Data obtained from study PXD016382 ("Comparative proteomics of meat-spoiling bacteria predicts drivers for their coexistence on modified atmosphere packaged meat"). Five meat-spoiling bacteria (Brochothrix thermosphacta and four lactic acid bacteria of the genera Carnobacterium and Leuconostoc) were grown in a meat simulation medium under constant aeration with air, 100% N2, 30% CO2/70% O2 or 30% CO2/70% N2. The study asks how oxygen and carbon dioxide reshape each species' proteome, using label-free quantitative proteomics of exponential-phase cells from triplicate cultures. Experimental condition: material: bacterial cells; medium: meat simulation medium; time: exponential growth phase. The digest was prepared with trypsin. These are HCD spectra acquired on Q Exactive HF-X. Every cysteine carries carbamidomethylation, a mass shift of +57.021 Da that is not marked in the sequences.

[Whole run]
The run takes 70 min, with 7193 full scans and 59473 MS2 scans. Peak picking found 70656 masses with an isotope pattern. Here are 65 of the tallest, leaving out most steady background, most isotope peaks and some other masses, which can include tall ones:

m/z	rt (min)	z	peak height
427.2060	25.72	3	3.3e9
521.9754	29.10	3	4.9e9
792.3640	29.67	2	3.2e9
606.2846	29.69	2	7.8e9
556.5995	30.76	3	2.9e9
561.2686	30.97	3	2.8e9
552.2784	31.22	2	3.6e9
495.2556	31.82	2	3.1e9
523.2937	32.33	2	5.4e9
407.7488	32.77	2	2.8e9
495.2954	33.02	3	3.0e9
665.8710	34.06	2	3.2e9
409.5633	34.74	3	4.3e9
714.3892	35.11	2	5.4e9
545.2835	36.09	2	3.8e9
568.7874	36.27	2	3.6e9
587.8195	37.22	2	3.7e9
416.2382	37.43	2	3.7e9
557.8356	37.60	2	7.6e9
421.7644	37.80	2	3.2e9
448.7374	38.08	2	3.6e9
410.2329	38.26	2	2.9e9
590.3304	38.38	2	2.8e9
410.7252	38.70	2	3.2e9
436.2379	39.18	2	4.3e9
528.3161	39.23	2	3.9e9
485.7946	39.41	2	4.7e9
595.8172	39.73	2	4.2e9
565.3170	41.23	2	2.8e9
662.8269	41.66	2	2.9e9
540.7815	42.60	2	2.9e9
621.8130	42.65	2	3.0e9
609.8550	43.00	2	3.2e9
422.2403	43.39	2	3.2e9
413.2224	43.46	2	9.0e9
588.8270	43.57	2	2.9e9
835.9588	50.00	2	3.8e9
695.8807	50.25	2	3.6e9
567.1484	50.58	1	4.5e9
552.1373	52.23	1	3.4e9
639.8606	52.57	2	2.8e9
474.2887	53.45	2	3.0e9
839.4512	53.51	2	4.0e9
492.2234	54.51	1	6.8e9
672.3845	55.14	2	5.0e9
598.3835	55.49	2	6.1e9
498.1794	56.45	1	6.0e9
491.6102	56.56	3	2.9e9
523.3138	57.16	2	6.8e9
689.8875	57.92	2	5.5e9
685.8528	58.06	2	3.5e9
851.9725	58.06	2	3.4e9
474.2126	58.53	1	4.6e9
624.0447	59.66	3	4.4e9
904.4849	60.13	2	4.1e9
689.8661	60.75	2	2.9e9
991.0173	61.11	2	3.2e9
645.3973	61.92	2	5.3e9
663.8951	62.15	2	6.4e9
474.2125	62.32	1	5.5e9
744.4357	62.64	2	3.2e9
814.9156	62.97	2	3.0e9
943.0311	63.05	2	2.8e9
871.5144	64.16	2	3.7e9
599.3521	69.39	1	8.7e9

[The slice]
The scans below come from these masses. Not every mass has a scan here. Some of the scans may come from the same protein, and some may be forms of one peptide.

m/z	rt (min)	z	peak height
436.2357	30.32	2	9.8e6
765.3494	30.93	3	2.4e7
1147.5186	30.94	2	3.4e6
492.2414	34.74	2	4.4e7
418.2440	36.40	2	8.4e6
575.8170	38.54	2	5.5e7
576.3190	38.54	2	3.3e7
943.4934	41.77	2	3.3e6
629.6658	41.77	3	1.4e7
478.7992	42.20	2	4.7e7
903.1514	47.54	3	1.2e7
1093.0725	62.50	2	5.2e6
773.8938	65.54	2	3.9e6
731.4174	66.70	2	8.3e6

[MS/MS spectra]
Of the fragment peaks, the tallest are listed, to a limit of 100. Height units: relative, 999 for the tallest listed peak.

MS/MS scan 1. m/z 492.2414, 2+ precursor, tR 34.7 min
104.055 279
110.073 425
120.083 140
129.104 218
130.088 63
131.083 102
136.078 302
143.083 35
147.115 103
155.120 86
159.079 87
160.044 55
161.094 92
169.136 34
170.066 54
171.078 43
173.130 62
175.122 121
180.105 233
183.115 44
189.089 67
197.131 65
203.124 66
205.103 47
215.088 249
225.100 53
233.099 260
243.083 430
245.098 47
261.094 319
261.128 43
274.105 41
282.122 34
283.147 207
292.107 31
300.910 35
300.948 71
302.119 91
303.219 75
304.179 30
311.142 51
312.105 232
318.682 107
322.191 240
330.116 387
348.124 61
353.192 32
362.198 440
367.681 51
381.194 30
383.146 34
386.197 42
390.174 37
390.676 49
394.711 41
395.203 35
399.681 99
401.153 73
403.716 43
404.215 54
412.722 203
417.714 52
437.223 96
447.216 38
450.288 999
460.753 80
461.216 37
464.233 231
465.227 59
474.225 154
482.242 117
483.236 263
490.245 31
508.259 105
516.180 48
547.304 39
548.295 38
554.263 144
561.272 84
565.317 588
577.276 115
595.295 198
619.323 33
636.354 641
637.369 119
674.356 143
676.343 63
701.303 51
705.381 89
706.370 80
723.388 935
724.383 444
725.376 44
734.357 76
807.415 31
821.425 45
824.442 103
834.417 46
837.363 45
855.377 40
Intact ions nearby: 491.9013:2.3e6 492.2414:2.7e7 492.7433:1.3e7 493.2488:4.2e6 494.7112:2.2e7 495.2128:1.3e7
Candidates:
* [Formyl]-MTSADFRK (probable, 90%)
Identified fragments:
| m/z | ion |
|---|---|
| 450.29 | y3 |
| 723.39 | y6 |
| 636.35 | y5 |
| 565.32 | y4 |
| 362.20 | y6²⁺ |
| 243.08 | b2-H2O |
| 330.12 | b3-H2O |
| 261.09 | b2 |
| 104.06 | Imm-M |
| 483.24 | precursor-H2O²⁺ |
| 233.10 | a2 |
| 129.10 | y1-H2O |
| 412.72 | y7²⁺ |
| 120.08 | Imm-F |
| 318.68 | y5²⁺ |
| 147.12 | y1 |
| 824.44 | y7 |
| 131.08 | int SA-CO |
| 161.09 | int TS-CO |
| 705.38 | y6-H2O |
| 159.08 | int SA |
| 706.37 | y6-NH3 |
| 303.22 | y2 |
| 401.15 | b4-H2O |
| 189.09 | int TS |
| 130.09 | y1-NH3 |
| 348.12 | b3 |
| 160.04 | b1 |
| 516.18 | b5-H2O |
| 837.36 | b7 |
| 403.72 | y7-H2O²⁺ |
| 171.08 | int TS-H2O |
| 274.11 | int SAD |
| 547.30 | y4-H2O |
| 548.30 | y4-NH3 |
| 619.32 | y5-NH3 |
| 353.19 | y6-H2O²⁺ |
| 807.42 | y7-NH3 |
| 490.25 | int ADFR |
| 304.18 | int FR |

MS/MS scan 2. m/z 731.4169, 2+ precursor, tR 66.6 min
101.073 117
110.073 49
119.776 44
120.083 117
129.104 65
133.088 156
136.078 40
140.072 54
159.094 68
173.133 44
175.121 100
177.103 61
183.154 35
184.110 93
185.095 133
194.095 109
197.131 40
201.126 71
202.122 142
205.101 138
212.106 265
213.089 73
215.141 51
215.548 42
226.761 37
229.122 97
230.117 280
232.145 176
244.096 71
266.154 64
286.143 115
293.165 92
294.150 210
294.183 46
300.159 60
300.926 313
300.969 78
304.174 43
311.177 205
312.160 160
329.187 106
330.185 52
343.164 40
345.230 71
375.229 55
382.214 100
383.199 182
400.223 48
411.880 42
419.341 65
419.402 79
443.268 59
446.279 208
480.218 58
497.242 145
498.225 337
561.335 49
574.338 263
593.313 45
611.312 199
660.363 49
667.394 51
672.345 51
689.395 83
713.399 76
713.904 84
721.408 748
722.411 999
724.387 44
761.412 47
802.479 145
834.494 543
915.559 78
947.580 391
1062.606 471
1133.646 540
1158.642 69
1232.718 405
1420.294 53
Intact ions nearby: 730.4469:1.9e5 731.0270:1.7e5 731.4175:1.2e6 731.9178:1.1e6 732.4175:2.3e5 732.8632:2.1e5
Candidates:
* QTVADLLFQTLGR (secure, 99%)
Identified fragments:
| m/z | ion |
|---|---|
| 722.41 | precursor-H2O²⁺ |
| 721.41 | y6 |
| 834.49 | y7 |
| 1133.65 | y10 |
| 1062.61 | y9 |
| 1232.72 | y11 |
| 947.58 | y8 |
| 498.23 | b5-NH3 |
| 230.12 | b2 |
| 212.11 | b2-H2O |
| 574.34 | y5 |
| 446.28 | y4 |
| 311.18 | b3-H2O |
| 611.31 | b6-NH3 |
| 383.20 | b4-NH3 |
| 232.15 | y2 |
| 312.16 | b3-NH3 |
| 497.24 | b5-H2O |
| 202.12 | a2 |
| 120.08 | Imm-F |
| 101.07 | a1 |
| 286.14 | int VAD |
| 329.19 | b3 |
| 175.12 | y1 |
| 382.21 | b4-H2O |
| 229.12 | int DL |
| 213.09 | b2-NH3 |
| 345.23 | y3 |
| 201.13 | int TV |
| 300.16 | int ADL |
| 215.14 | int TL |
| 400.22 | b4 |
| 197.13 | int TL-H2O |

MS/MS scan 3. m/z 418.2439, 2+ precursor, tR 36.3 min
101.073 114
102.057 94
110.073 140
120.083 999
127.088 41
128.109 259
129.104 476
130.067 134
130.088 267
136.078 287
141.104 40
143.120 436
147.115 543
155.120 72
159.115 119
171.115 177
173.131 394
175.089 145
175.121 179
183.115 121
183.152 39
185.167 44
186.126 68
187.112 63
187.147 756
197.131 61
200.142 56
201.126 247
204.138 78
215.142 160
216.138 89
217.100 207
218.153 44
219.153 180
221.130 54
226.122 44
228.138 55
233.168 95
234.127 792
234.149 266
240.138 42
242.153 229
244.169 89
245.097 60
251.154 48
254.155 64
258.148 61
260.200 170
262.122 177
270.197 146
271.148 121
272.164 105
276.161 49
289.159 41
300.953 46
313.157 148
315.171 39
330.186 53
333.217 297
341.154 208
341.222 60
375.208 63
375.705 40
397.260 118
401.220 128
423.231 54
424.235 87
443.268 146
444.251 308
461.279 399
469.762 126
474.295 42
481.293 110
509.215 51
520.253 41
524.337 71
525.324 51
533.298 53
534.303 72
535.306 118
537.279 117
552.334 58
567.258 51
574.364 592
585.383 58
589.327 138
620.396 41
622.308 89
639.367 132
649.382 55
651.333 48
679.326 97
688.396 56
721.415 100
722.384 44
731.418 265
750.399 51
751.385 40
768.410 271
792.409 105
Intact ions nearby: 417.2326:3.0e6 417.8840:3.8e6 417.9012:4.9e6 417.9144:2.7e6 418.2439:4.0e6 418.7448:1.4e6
Candidates:
* NFIQVSK (secure, 99%)
Identified fragments:
| m/z | ion |
|---|---|
| 120.08 | Imm-F |
| 234.13 | a2 |
| 574.36 | y5 |
| 147.12 | y1 |
| 129.10 | y1-H2O |
| 461.28 | y4 |
| 444.25 | y4-NH3 |
| 333.22 | y3 |
| 130.09 | y1-NH3 |
| 234.15 | y2 |
| 262.12 | b2 |
| 443.27 | y4-H2O |
| 101.07 | Imm-Q |
| 216.14 | y2-H2O |
| 375.21 | b3 |
| 341.22 | int IQV |
| 245.10 | b2-NH3 |
| 315.17 | int QVS |
Probably mixed in: VTIGIENQHIK, charge 3, m/z 417.91; its peaks: b2 201.13, y2 260.20, y3 397.26, y4 525.32, y5 639.37, y6 768.41

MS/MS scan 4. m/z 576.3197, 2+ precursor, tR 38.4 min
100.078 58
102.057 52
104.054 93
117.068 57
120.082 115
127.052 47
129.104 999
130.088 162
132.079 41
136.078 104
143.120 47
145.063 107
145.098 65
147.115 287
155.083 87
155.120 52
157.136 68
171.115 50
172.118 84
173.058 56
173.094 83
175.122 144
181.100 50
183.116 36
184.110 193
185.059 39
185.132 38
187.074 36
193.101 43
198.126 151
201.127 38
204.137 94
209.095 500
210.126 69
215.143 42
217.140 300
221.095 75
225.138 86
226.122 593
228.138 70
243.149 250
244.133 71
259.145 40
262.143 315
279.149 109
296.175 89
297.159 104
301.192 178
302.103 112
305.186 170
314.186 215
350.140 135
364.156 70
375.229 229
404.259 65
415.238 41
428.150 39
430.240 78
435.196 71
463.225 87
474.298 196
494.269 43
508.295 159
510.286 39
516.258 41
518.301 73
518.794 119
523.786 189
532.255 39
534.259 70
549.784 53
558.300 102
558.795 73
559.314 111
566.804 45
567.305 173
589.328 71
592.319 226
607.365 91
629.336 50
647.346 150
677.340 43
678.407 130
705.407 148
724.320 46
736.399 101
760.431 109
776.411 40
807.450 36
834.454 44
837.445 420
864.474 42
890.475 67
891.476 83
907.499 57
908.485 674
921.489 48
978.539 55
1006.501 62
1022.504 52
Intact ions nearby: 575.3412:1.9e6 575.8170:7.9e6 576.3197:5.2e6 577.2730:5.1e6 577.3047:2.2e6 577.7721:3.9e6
Candidates:
* NKATFDVLDK with an M+1 precursor (secure, 99%)
Identified fragments:
| m/z | ion |
|---|---|
| 129.10 | y1-H2O |
| 908.49 | y8 |
| 226.12 | b2-NH3 |
| 837.45 | y7 |
| 262.14 | y2 |
| 147.12 | y1 |
| 243.15 | b2 |
| 375.23 | y3 |
| 314.19 | b3 |
| 474.30 | y4 |
| 301.19 | int KAT |
| 567.31 | precursor-NH3²⁺ |
| 130.09 | y1-NH3 |
| 518.79 | y9²⁺ |
| 120.08 | Imm-F |
| 297.16 | b3-NH3 |
| 736.40 | y6 |
| 296.18 | b3-H2O |
| 463.23 | int TFDV |
| 225.14 | b2-H2O |
| 891.48 | y8-H2O isotope |
| 435.20 | int ATFD |
| 244.13 | y2-H2O |
| 589.33 | y5 |
| 364.16 | int TFD |
| 890.48 | y8-H2O |
| 677.34 | b6 |
| 415.24 | b4 |
| 776.41 | b7 |
| 510.29 | y9-NH3²⁺ |

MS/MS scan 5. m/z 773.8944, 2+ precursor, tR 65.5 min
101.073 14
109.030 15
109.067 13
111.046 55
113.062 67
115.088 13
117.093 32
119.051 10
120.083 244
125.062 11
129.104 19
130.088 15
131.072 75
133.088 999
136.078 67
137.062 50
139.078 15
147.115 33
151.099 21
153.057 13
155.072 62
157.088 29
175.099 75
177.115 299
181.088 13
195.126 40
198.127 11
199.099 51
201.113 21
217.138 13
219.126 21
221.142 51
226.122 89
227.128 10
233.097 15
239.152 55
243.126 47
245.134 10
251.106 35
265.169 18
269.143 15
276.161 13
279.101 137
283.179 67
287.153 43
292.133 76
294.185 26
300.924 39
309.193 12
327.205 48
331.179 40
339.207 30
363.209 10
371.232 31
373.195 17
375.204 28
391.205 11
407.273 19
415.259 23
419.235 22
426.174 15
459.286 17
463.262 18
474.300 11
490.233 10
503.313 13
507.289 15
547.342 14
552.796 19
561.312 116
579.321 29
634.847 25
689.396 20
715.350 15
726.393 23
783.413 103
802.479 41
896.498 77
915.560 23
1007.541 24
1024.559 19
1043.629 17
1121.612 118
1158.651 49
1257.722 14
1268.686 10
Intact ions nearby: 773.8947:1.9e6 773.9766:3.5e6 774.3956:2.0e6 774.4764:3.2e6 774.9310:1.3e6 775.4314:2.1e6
Candidates:
* YDFPQLGFGDLFK (secure, 99%)
Identified fragments:
| m/z | ion |
|---|---|
| 120.08 | Imm-F |
| 279.10 | b2 |
| 1121.61 | y10 |
| 561.31 | y10²⁺ |
| 783.41 | y7 |
| 896.50 | y8 |
| 136.08 | Imm-Y |
| 251.11 | a2 |
| 147.12 | y1 |
| 339.21 | int PQL |
| 579.32 | y5 |
| 294.19 | y2 |
| 634.85 | y11²⁺ |
| 1007.54 | y9-NH3 |
| 726.39 | y6 |
| 552.80 | y10-NH3²⁺ |
| 129.10 | y1-H2O |
| 1024.56 | y9 |
| 407.27 | y3 |
| 373.20 | int FPQ |
| 130.09 | y1-NH3 |
| 426.17 | b3 |
| 101.07 | Imm-Q |
| 1268.69 | y11 |

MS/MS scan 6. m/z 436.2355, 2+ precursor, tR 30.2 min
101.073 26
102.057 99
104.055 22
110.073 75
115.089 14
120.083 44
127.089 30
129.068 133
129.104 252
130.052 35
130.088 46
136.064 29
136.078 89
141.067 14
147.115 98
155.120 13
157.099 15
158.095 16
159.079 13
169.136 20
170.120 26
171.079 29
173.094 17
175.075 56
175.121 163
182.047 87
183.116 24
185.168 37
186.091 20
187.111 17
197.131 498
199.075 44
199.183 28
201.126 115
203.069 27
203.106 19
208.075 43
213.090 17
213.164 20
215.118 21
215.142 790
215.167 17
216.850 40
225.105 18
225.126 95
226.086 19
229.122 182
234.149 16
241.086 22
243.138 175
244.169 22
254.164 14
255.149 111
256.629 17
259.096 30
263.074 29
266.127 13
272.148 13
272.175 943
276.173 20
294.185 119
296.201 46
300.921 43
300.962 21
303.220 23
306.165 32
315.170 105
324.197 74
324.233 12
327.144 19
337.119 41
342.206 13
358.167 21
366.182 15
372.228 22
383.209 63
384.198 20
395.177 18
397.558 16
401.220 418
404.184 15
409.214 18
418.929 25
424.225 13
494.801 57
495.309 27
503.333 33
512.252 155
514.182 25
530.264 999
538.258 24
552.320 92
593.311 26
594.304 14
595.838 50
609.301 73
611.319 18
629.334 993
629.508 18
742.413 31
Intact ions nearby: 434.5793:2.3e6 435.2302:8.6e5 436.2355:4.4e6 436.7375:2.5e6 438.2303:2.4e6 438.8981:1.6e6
Candidates:
* EIVEEPR (secure, 99%)
Identified fragments:
| m/z | ion |
|---|---|
| 530.26 | y4 |
| 629.33 | y5 |
| 272.18 | y2 |
| 215.14 | a2 |
| 401.22 | y3 |
| 229.12 | int VE |
| 243.14 | b2 |
| 175.12 | y1 |
| 512.25 | y4-H2O |
| 201.13 | int VE-CO |
| 255.15 | y2-NH3 |
| 315.17 | y5²⁺ |
| 102.06 | a1 |
| 225.13 | b2-H2O |
| 324.20 | b3-H2O |
| 383.21 | y3-H2O |
| 185.17 | int IV-CO |
| 306.17 | y5-H2O²⁺ |
| 742.41 | y6 |
| 259.10 | int EE |
| 241.09 | int EE-H2O |
| 358.17 | int VEE |
| 213.16 | int IV |
| 611.32 | y5-H2O |
| 256.63 | y4-H2O²⁺ |
| 158.10 | y1-NH3 |
| 254.16 | y2-H2O |
| 342.21 | b3 |

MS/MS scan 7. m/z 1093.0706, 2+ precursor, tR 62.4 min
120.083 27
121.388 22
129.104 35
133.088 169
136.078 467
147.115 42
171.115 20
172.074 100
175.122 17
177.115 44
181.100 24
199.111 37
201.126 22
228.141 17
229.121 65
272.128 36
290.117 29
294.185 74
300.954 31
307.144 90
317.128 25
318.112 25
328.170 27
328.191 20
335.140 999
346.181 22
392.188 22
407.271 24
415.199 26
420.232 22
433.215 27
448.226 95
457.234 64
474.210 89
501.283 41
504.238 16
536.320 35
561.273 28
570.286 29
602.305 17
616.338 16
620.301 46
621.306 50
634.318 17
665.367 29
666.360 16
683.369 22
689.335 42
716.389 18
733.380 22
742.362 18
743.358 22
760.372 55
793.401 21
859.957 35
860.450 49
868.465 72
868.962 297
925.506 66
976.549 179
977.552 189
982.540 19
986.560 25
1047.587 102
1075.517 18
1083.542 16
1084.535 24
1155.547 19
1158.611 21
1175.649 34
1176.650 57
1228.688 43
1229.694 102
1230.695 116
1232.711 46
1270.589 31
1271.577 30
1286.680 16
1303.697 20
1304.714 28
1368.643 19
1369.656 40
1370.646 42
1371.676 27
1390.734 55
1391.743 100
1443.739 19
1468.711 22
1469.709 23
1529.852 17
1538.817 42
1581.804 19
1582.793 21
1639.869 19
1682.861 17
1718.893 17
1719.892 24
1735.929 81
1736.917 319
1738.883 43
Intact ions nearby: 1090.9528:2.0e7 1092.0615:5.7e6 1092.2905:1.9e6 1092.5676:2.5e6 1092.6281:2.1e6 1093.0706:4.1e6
Candidates: none found

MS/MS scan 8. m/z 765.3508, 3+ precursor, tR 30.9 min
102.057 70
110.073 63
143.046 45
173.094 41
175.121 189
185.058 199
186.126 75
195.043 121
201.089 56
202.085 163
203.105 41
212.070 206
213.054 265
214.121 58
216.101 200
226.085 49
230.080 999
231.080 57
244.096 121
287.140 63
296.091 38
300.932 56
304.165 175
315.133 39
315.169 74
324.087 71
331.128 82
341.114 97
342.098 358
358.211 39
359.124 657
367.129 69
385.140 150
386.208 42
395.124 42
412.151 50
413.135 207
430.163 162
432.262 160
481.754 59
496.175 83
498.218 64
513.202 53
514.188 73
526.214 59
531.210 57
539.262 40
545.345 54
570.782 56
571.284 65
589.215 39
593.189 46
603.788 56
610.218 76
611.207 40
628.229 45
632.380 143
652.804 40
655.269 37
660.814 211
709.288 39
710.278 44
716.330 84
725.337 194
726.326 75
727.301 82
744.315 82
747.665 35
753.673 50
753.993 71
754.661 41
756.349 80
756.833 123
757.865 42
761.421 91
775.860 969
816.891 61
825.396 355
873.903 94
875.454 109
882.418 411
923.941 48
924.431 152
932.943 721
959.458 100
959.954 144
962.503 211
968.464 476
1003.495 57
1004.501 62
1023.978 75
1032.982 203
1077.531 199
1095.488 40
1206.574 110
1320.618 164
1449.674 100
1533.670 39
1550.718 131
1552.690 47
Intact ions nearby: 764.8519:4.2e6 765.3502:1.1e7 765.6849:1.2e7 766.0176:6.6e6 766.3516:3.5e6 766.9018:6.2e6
Candidates:
* DNEATNVTENEDSNESLKER (secure, 99%)
Identified fragments:
| m/z | ion |
|---|---|
| 230.08 | b2 |
| 775.86 | y13²⁺ |
| 932.94 | y16²⁺ |
| 359.12 | b3 |
| 968.46 | y17²⁺ |
| 882.42 | y15²⁺ |
| 342.10 | b3-NH3 |
| 825.40 | y14²⁺ |
| 213.05 | b2-NH3 |
| 660.81 | y11²⁺ |
| 962.50 | y8 |
| 413.14 | b4-NH3 |
| 212.07 | b2-H2O |
| 1032.98 | y18²⁺ |
| 216.10 | int TN |
| 1077.53 | y9 |
| 725.34 | y12²⁺ |
| 175.12 | y1 |
| 304.17 | y2 |
| 1320.62 | y11 |
| 202.09 | a2 |
| 430.16 | b4 |
| 432.26 | y3 |
| 924.43 | y16-NH3²⁺ |
| 959.95 | y17-NH3²⁺ |
| 632.38 | y5 |
| 1550.72 | y13 |
| 244.10 | int NE |
| 1206.57 | y10 |
| 959.46 | y17-H2O²⁺ |
| 1449.67 | y12 |
| 341.11 | b3-H2O |
| 873.90 | y15-NH3²⁺ |
| 761.42 | y6 |
| 716.33 | y12-H2O²⁺ |
| 727.30 | b7-NH3 |
| 331.13 | a3 |
| 1023.98 | y18-H2O²⁺ |
| 186.13 | int NV-CO |
| 315.17 | int TNV |
| 514.19 | b5-NH3 |
| 102.06 | Imm-E |
| 287.14 | y2-NH3 |
| 481.75 | y8²⁺ |
| 214.12 | int NV |
| 531.21 | b5 |
| 603.79 | y10²⁺ |
| 201.09 | int EA |
| 545.35 | y4 |
| 513.20 | b5-H2O |
| 412.15 | b4-H2O |
| 226.09 | int NE-H2O |
| 923.94 | y16-H2O²⁺ |
| 628.23 | b6-NH3 |
| 386.21 | int ATNV |
| 173.09 | int AT |
| 315.13 | int NEA |

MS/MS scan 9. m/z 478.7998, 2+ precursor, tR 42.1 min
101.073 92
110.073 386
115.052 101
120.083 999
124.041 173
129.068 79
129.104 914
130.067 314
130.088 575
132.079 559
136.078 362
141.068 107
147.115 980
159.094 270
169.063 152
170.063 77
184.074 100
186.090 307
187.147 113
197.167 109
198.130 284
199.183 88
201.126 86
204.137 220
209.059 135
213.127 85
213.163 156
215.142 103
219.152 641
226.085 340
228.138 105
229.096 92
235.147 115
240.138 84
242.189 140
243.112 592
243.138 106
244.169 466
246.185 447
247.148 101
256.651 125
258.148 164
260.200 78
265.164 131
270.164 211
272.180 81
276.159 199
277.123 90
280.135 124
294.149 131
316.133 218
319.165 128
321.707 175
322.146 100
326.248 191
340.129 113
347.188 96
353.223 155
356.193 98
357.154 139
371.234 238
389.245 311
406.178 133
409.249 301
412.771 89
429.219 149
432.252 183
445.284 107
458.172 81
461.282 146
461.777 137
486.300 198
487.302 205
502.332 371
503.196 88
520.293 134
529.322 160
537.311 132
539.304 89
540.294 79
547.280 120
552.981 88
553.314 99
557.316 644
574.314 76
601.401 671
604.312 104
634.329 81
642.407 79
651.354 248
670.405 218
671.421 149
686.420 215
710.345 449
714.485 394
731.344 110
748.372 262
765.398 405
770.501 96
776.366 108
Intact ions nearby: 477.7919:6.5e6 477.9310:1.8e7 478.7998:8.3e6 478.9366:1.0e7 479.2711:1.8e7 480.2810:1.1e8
Candidates:
* NQIVLLEK (secure, 99%)
Identified fragments:
| m/z | ion |
|---|---|
| 147.12 | y1 |
| 129.10 | y1-H2O |
| 601.40 | y5 |
| 243.11 | b2 |
| 130.09 | y1-NH3 |
| 714.49 | y6 |
| 502.33 | y4 |
| 226.09 | b2-NH3 |
| 389.25 | y3 |
| 371.23 | y3-H2O |
| 276.16 | y2 |
| 326.25 | int IVL |
| 258.15 | y2-H2O |
| 101.07 | Imm-Q |
| 412.77 | y7-H2O²⁺ |
Probably mixed in: KLEWINNQYVK, charge 3, m/z 478.94; its peaks: b2 242.19, y2 246.19, y3 409.25, y4 537.31, b4 557.32, y5 651.35, b5 670.41, y6 765.40

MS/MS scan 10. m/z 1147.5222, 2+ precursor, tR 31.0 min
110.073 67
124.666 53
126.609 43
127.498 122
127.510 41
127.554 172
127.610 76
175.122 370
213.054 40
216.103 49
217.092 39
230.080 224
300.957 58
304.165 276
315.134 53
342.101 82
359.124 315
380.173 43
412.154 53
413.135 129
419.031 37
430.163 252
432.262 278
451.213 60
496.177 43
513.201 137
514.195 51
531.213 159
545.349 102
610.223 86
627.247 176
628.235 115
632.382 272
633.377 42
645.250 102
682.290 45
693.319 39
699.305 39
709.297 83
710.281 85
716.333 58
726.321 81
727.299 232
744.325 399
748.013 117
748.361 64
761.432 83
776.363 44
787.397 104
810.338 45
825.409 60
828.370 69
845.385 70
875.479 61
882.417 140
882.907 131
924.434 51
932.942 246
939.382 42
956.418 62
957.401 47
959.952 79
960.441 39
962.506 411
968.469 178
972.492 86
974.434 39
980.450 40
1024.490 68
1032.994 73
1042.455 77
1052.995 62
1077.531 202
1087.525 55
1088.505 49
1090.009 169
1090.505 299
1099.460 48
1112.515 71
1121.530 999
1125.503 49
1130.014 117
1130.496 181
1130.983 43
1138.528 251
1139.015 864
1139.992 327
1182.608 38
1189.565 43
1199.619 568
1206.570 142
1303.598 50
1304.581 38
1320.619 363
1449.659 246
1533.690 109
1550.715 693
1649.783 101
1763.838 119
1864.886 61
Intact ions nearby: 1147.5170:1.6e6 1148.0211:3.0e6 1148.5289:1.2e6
The same neutral mass as scan 8, in a different charge state and at about the same time. Recurring here: scan 8's y9, y10, y11, y12, y13, y15²⁺, y16²⁺ and y17²⁺.
Candidates:
* DNEATNVTENEDSNESLKER (secure, 99%)
Identified fragments:
| m/z | ion |
|---|---|
| 1139.02 | precursor-NH3²⁺ |
| 1550.72 | y13 |
| 962.51 | y8 |
| 744.33 | b7 |
| 175.12 | y1 |
| 1320.62 | y11 |
| 359.12 | b3 |
| 1090.51 | y19²⁺ isotope |
| 432.26 | y3 |
| 304.17 | y2 |
| 632.38 | y5 |
| 430.16 | b4 |
| 932.94 | y16²⁺ |
| 1449.66 | y12 |
| 727.30 | b7-NH3 |
| 230.08 | b2 |
| 1077.53 | y9 |
| 968.47 | y17²⁺ |
| 627.25 | b6-H2O |
| 1090.01 | y19²⁺ |
| 531.21 | b5 |
| 1206.57 | y10 |
| 882.42 | y15²⁺ |
| 513.20 | b5-H2O |
| 413.14 | b4-NH3 |
| 1763.84 | y15 |
| 628.24 | b6-NH3 |
| 1533.69 | y13-NH3 |
| 645.25 | b6 |
| 545.35 | y4 |
| 1649.78 | y14 |
| 761.43 | y6 |
| 342.10 | b3-NH3 |
| 726.32 | b7-H2O |
| 959.95 | y17-NH3²⁺ |
| 956.42 | b9-H2O |
| 875.48 | y7 |
| 1864.89 | y16 |
| 716.33 | y12-H2O²⁺ |
| 412.15 | b4-H2O |
| 315.13 | int NEA |
| 924.43 | y16-NH3²⁺ |
| 1303.60 | y11-NH3 |
| 216.10 | int TN |
| 957.40 | b9-NH3 |
| 213.05 | b2-NH3 |

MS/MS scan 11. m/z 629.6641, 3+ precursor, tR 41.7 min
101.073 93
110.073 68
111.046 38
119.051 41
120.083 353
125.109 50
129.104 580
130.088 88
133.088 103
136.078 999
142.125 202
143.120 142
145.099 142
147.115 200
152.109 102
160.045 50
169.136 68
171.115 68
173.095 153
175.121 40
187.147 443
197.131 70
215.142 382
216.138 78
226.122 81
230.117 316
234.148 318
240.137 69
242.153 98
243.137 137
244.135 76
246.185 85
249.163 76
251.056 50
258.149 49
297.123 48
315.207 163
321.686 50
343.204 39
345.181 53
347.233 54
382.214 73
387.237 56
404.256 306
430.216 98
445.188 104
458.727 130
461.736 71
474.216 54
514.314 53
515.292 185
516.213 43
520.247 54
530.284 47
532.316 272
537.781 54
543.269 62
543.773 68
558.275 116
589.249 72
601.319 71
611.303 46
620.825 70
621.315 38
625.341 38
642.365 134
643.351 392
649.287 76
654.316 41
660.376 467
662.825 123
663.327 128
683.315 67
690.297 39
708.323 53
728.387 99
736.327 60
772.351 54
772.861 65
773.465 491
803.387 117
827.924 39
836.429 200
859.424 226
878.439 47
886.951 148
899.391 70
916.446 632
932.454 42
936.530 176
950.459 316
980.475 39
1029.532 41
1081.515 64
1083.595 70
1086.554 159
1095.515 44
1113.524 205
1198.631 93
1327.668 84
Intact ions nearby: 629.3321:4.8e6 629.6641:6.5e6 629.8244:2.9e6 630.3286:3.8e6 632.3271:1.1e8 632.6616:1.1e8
Candidates:
* LTSEKEDFYLQQGLSK with an M+1 precursor (secure, 99%)
Identified fragments:
| m/z | ion |
|---|---|
| 136.08 | Imm-Y |
| 129.10 | y1-H2O |
| 773.47 | y7 |
| 660.38 | y6 |
| 187.15 | a2 |
| 643.35 | y6-NH3 |
| 215.14 | b2 |
| 120.08 | Imm-F |
| 234.15 | y2 |
| 950.46 | b8 |
| 404.26 | y4 |
| 532.32 | y5 |
| 1113.52 | b9 |
| 147.12 | y1 |
| 836.43 | y14²⁺ |
| 515.29 | y5-NH3 |
| 936.53 | y8 |
| 886.95 | y15²⁺ |
| 143.12 | int GL-CO |
| 642.37 | y6-H2O |
| 803.39 | b7 |
| 728.39 | y12²⁺ |
| 242.15 | int LQ |
| 1198.63 | y10 |
| 101.07 | Imm-Q |
| 130.09 | y1-NH3 |
| 1327.67 | y11 |
| 216.14 | y2-H2O |
| 197.13 | b2-H2O |
| 1083.60 | y9 |
| 171.12 | int GL |
| 387.24 | y7²⁺ |
| 347.23 | y3 |
| 520.25 | int KEDF |
| 345.18 | int SEK |
| 321.69 | y6-H2O²⁺ |
| 258.15 | y5-NH3²⁺ |
| 878.44 | y15-NH3²⁺ |
| 1095.52 | b9-H2O |
| 932.45 | b8-H2O |

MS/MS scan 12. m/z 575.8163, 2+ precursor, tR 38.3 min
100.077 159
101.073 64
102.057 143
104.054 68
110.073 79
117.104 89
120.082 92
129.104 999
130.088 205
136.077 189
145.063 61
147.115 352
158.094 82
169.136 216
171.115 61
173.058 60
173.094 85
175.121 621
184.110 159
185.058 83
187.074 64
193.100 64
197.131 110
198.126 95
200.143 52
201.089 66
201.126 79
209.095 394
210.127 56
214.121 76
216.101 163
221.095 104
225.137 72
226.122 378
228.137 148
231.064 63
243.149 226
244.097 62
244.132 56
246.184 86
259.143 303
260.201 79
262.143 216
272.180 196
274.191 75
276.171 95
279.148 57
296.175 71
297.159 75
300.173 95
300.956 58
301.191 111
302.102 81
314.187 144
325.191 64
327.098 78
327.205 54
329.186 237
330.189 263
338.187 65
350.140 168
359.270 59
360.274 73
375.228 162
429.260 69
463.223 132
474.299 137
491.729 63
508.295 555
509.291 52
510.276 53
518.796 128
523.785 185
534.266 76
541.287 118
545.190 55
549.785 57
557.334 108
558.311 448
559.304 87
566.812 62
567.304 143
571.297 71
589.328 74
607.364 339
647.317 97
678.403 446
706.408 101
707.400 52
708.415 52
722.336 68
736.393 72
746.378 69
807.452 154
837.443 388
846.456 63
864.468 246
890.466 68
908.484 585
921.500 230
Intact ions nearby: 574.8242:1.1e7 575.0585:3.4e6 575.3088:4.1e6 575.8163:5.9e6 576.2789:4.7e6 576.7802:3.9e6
Candidates:
* NKATFDVLDK (secure, 99%)
Identified fragments:
| m/z | ion |
|---|---|
| 129.10 | y1-H2O |
| 908.48 | y8 |
| 837.44 | y7 |
| 226.12 | b2-NH3 |
| 147.12 | y1 |
| 243.15 | b2 |
| 262.14 | y2 |
| 130.09 | y1-NH3 |
| 375.23 | y3 |
| 314.19 | b3 |
| 567.30 | precursor-NH3²⁺ |
| 474.30 | y4 |
| 463.22 | int TFDV |
| 518.80 | y9²⁺ |
| 301.19 | int KAT |
| 120.08 | Imm-F |
| 297.16 | b3-NH3 |
| 589.33 | y5 |
| 736.39 | y6 |
| 225.14 | b2-H2O |
| 296.18 | b3-H2O |
| 890.47 | y8-H2O |
| 566.81 | precursor-H2O²⁺ |
| 244.13 | y2-H2O |
| 510.28 | y9-NH3²⁺ |

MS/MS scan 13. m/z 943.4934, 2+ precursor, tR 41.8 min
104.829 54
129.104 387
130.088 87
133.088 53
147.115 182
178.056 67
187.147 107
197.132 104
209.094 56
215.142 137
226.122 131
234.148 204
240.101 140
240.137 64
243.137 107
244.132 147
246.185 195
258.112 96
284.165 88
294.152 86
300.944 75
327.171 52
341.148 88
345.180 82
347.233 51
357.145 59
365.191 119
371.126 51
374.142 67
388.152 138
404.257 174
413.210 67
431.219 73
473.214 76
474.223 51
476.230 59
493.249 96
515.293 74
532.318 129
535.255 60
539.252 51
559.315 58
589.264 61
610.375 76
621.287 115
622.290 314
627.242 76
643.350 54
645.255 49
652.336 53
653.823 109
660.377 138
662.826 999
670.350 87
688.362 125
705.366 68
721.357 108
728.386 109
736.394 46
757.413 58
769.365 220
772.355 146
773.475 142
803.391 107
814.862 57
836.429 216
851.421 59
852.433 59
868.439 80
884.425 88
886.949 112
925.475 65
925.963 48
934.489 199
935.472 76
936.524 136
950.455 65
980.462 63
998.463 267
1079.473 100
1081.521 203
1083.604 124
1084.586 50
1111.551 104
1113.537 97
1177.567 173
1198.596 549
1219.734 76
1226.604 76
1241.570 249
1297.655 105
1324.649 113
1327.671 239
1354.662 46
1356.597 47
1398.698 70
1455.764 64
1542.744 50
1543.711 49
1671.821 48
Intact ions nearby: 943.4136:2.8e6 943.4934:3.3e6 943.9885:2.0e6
Candidates:
* LTSEKEDFYLQQGLSK (secure, 99%)
Identified fragments:
| m/z | ion |
|---|---|
| 129.10 | y1-H2O |
| 1327.67 | y11 |
| 836.43 | y14²⁺ |
| 234.15 | y2 |
| 934.49 | precursor-H2O²⁺ |
| 147.12 | y1 |
| 404.26 | y4 |
| 660.38 | y6 |
| 215.14 | b2 |
| 936.52 | y8 |
| 532.32 | y5 |
| 688.36 | b6 |
| 1083.60 | y9 |
| 886.95 | y15²⁺ |
| 728.39 | y12²⁺ |
| 803.39 | b7 |
| 187.15 | a2 |
| 197.13 | b2-H2O |
| 1113.54 | b9 |
| 284.17 | b3-H2O |
| 670.35 | b6-H2O |
| 130.09 | y1-NH3 |
| 345.18 | int SEK |
| 1226.60 | b10 |
| 515.29 | y5-NH3 |
| 431.22 | b4 |
| 413.21 | b4-H2O |
| 950.46 | b8 |
| 1455.76 | y12 |
| 559.32 | b5 |
| 643.35 | y6-NH3 |
| 327.17 | int SEK-H2O |
| 347.23 | y3 |
| 474.22 | int SEKE |
| 1671.82 | y14 |
| 1354.66 | b11 |
Probably mixed in: EQTGNDPM[Oxidation]EVFEQAM[Oxidation]K, charge 2, m/z 943.41; its peaks: b2 258.11, y2 294.15, y3 365.19, y4 493.25, y5 622.29, b6 645.26, y6 769.37, y7 868.44, y10 1241.57, y11 1356.60

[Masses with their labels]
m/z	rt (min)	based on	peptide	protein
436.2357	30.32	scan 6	EIVEEPR	Phosphatase (A0A5F0MZV2)
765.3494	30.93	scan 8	DNEATNVTENEDSNESLKER	Phosphatase (A0A5F0MZV2)
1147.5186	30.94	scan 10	DNEATNVTENEDSNESLKER	Phosphatase (A0A5F0MZV2)
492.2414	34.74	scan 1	[Formyl]-MTSADFRK	DUF975 domain-containing protein (A0A5F0MEC8)
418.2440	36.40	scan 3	NFIQVSK	Phosphatase (A0A5F0MZV2)
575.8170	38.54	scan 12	NKATFDVLDK	Phosphatase (A0A5F0MZV2)
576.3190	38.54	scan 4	NKATFDVLDK with an M+1 precursor	Phosphatase (A0A5F0MZV2)
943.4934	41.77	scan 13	LTSEKEDFYLQQGLSK	Phosphatase (A0A5F0MZV2)
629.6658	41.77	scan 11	LTSEKEDFYLQQGLSK with an M+1 precursor	Phosphatase (A0A5F0MZV2)
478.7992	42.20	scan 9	NQIVLLEK	Phosphatase (A0A5F0MZV2)
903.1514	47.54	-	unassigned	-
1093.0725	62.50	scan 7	unassigned	-
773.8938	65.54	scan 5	YDFPQLGFGDLFK	DUF975 domain-containing protein (A0A5F0MEC8)
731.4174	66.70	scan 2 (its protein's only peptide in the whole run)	QTVADLLFQTLGR	Rrf2 family transcriptional regulator (A0AAW8R8I5) (rests on one peptide)

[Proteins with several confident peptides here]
- Scans 1 and 5: 2 peptides of DUF975 domain-containing protein (CKN69_08210, A0A5F0MEC8). These scans cover residues 4-11 and 185-197 of its 255 residues.
- Scans 3, 4, 6, 8, 9, 10, 11, 12 and 13: 6 peptides of Phosphatase (CKN69_12050, A0A5F0MZV2). These scans cover residues 74-89, 104-118, 138-144, 177-186 and 227-246 of its 247 residues.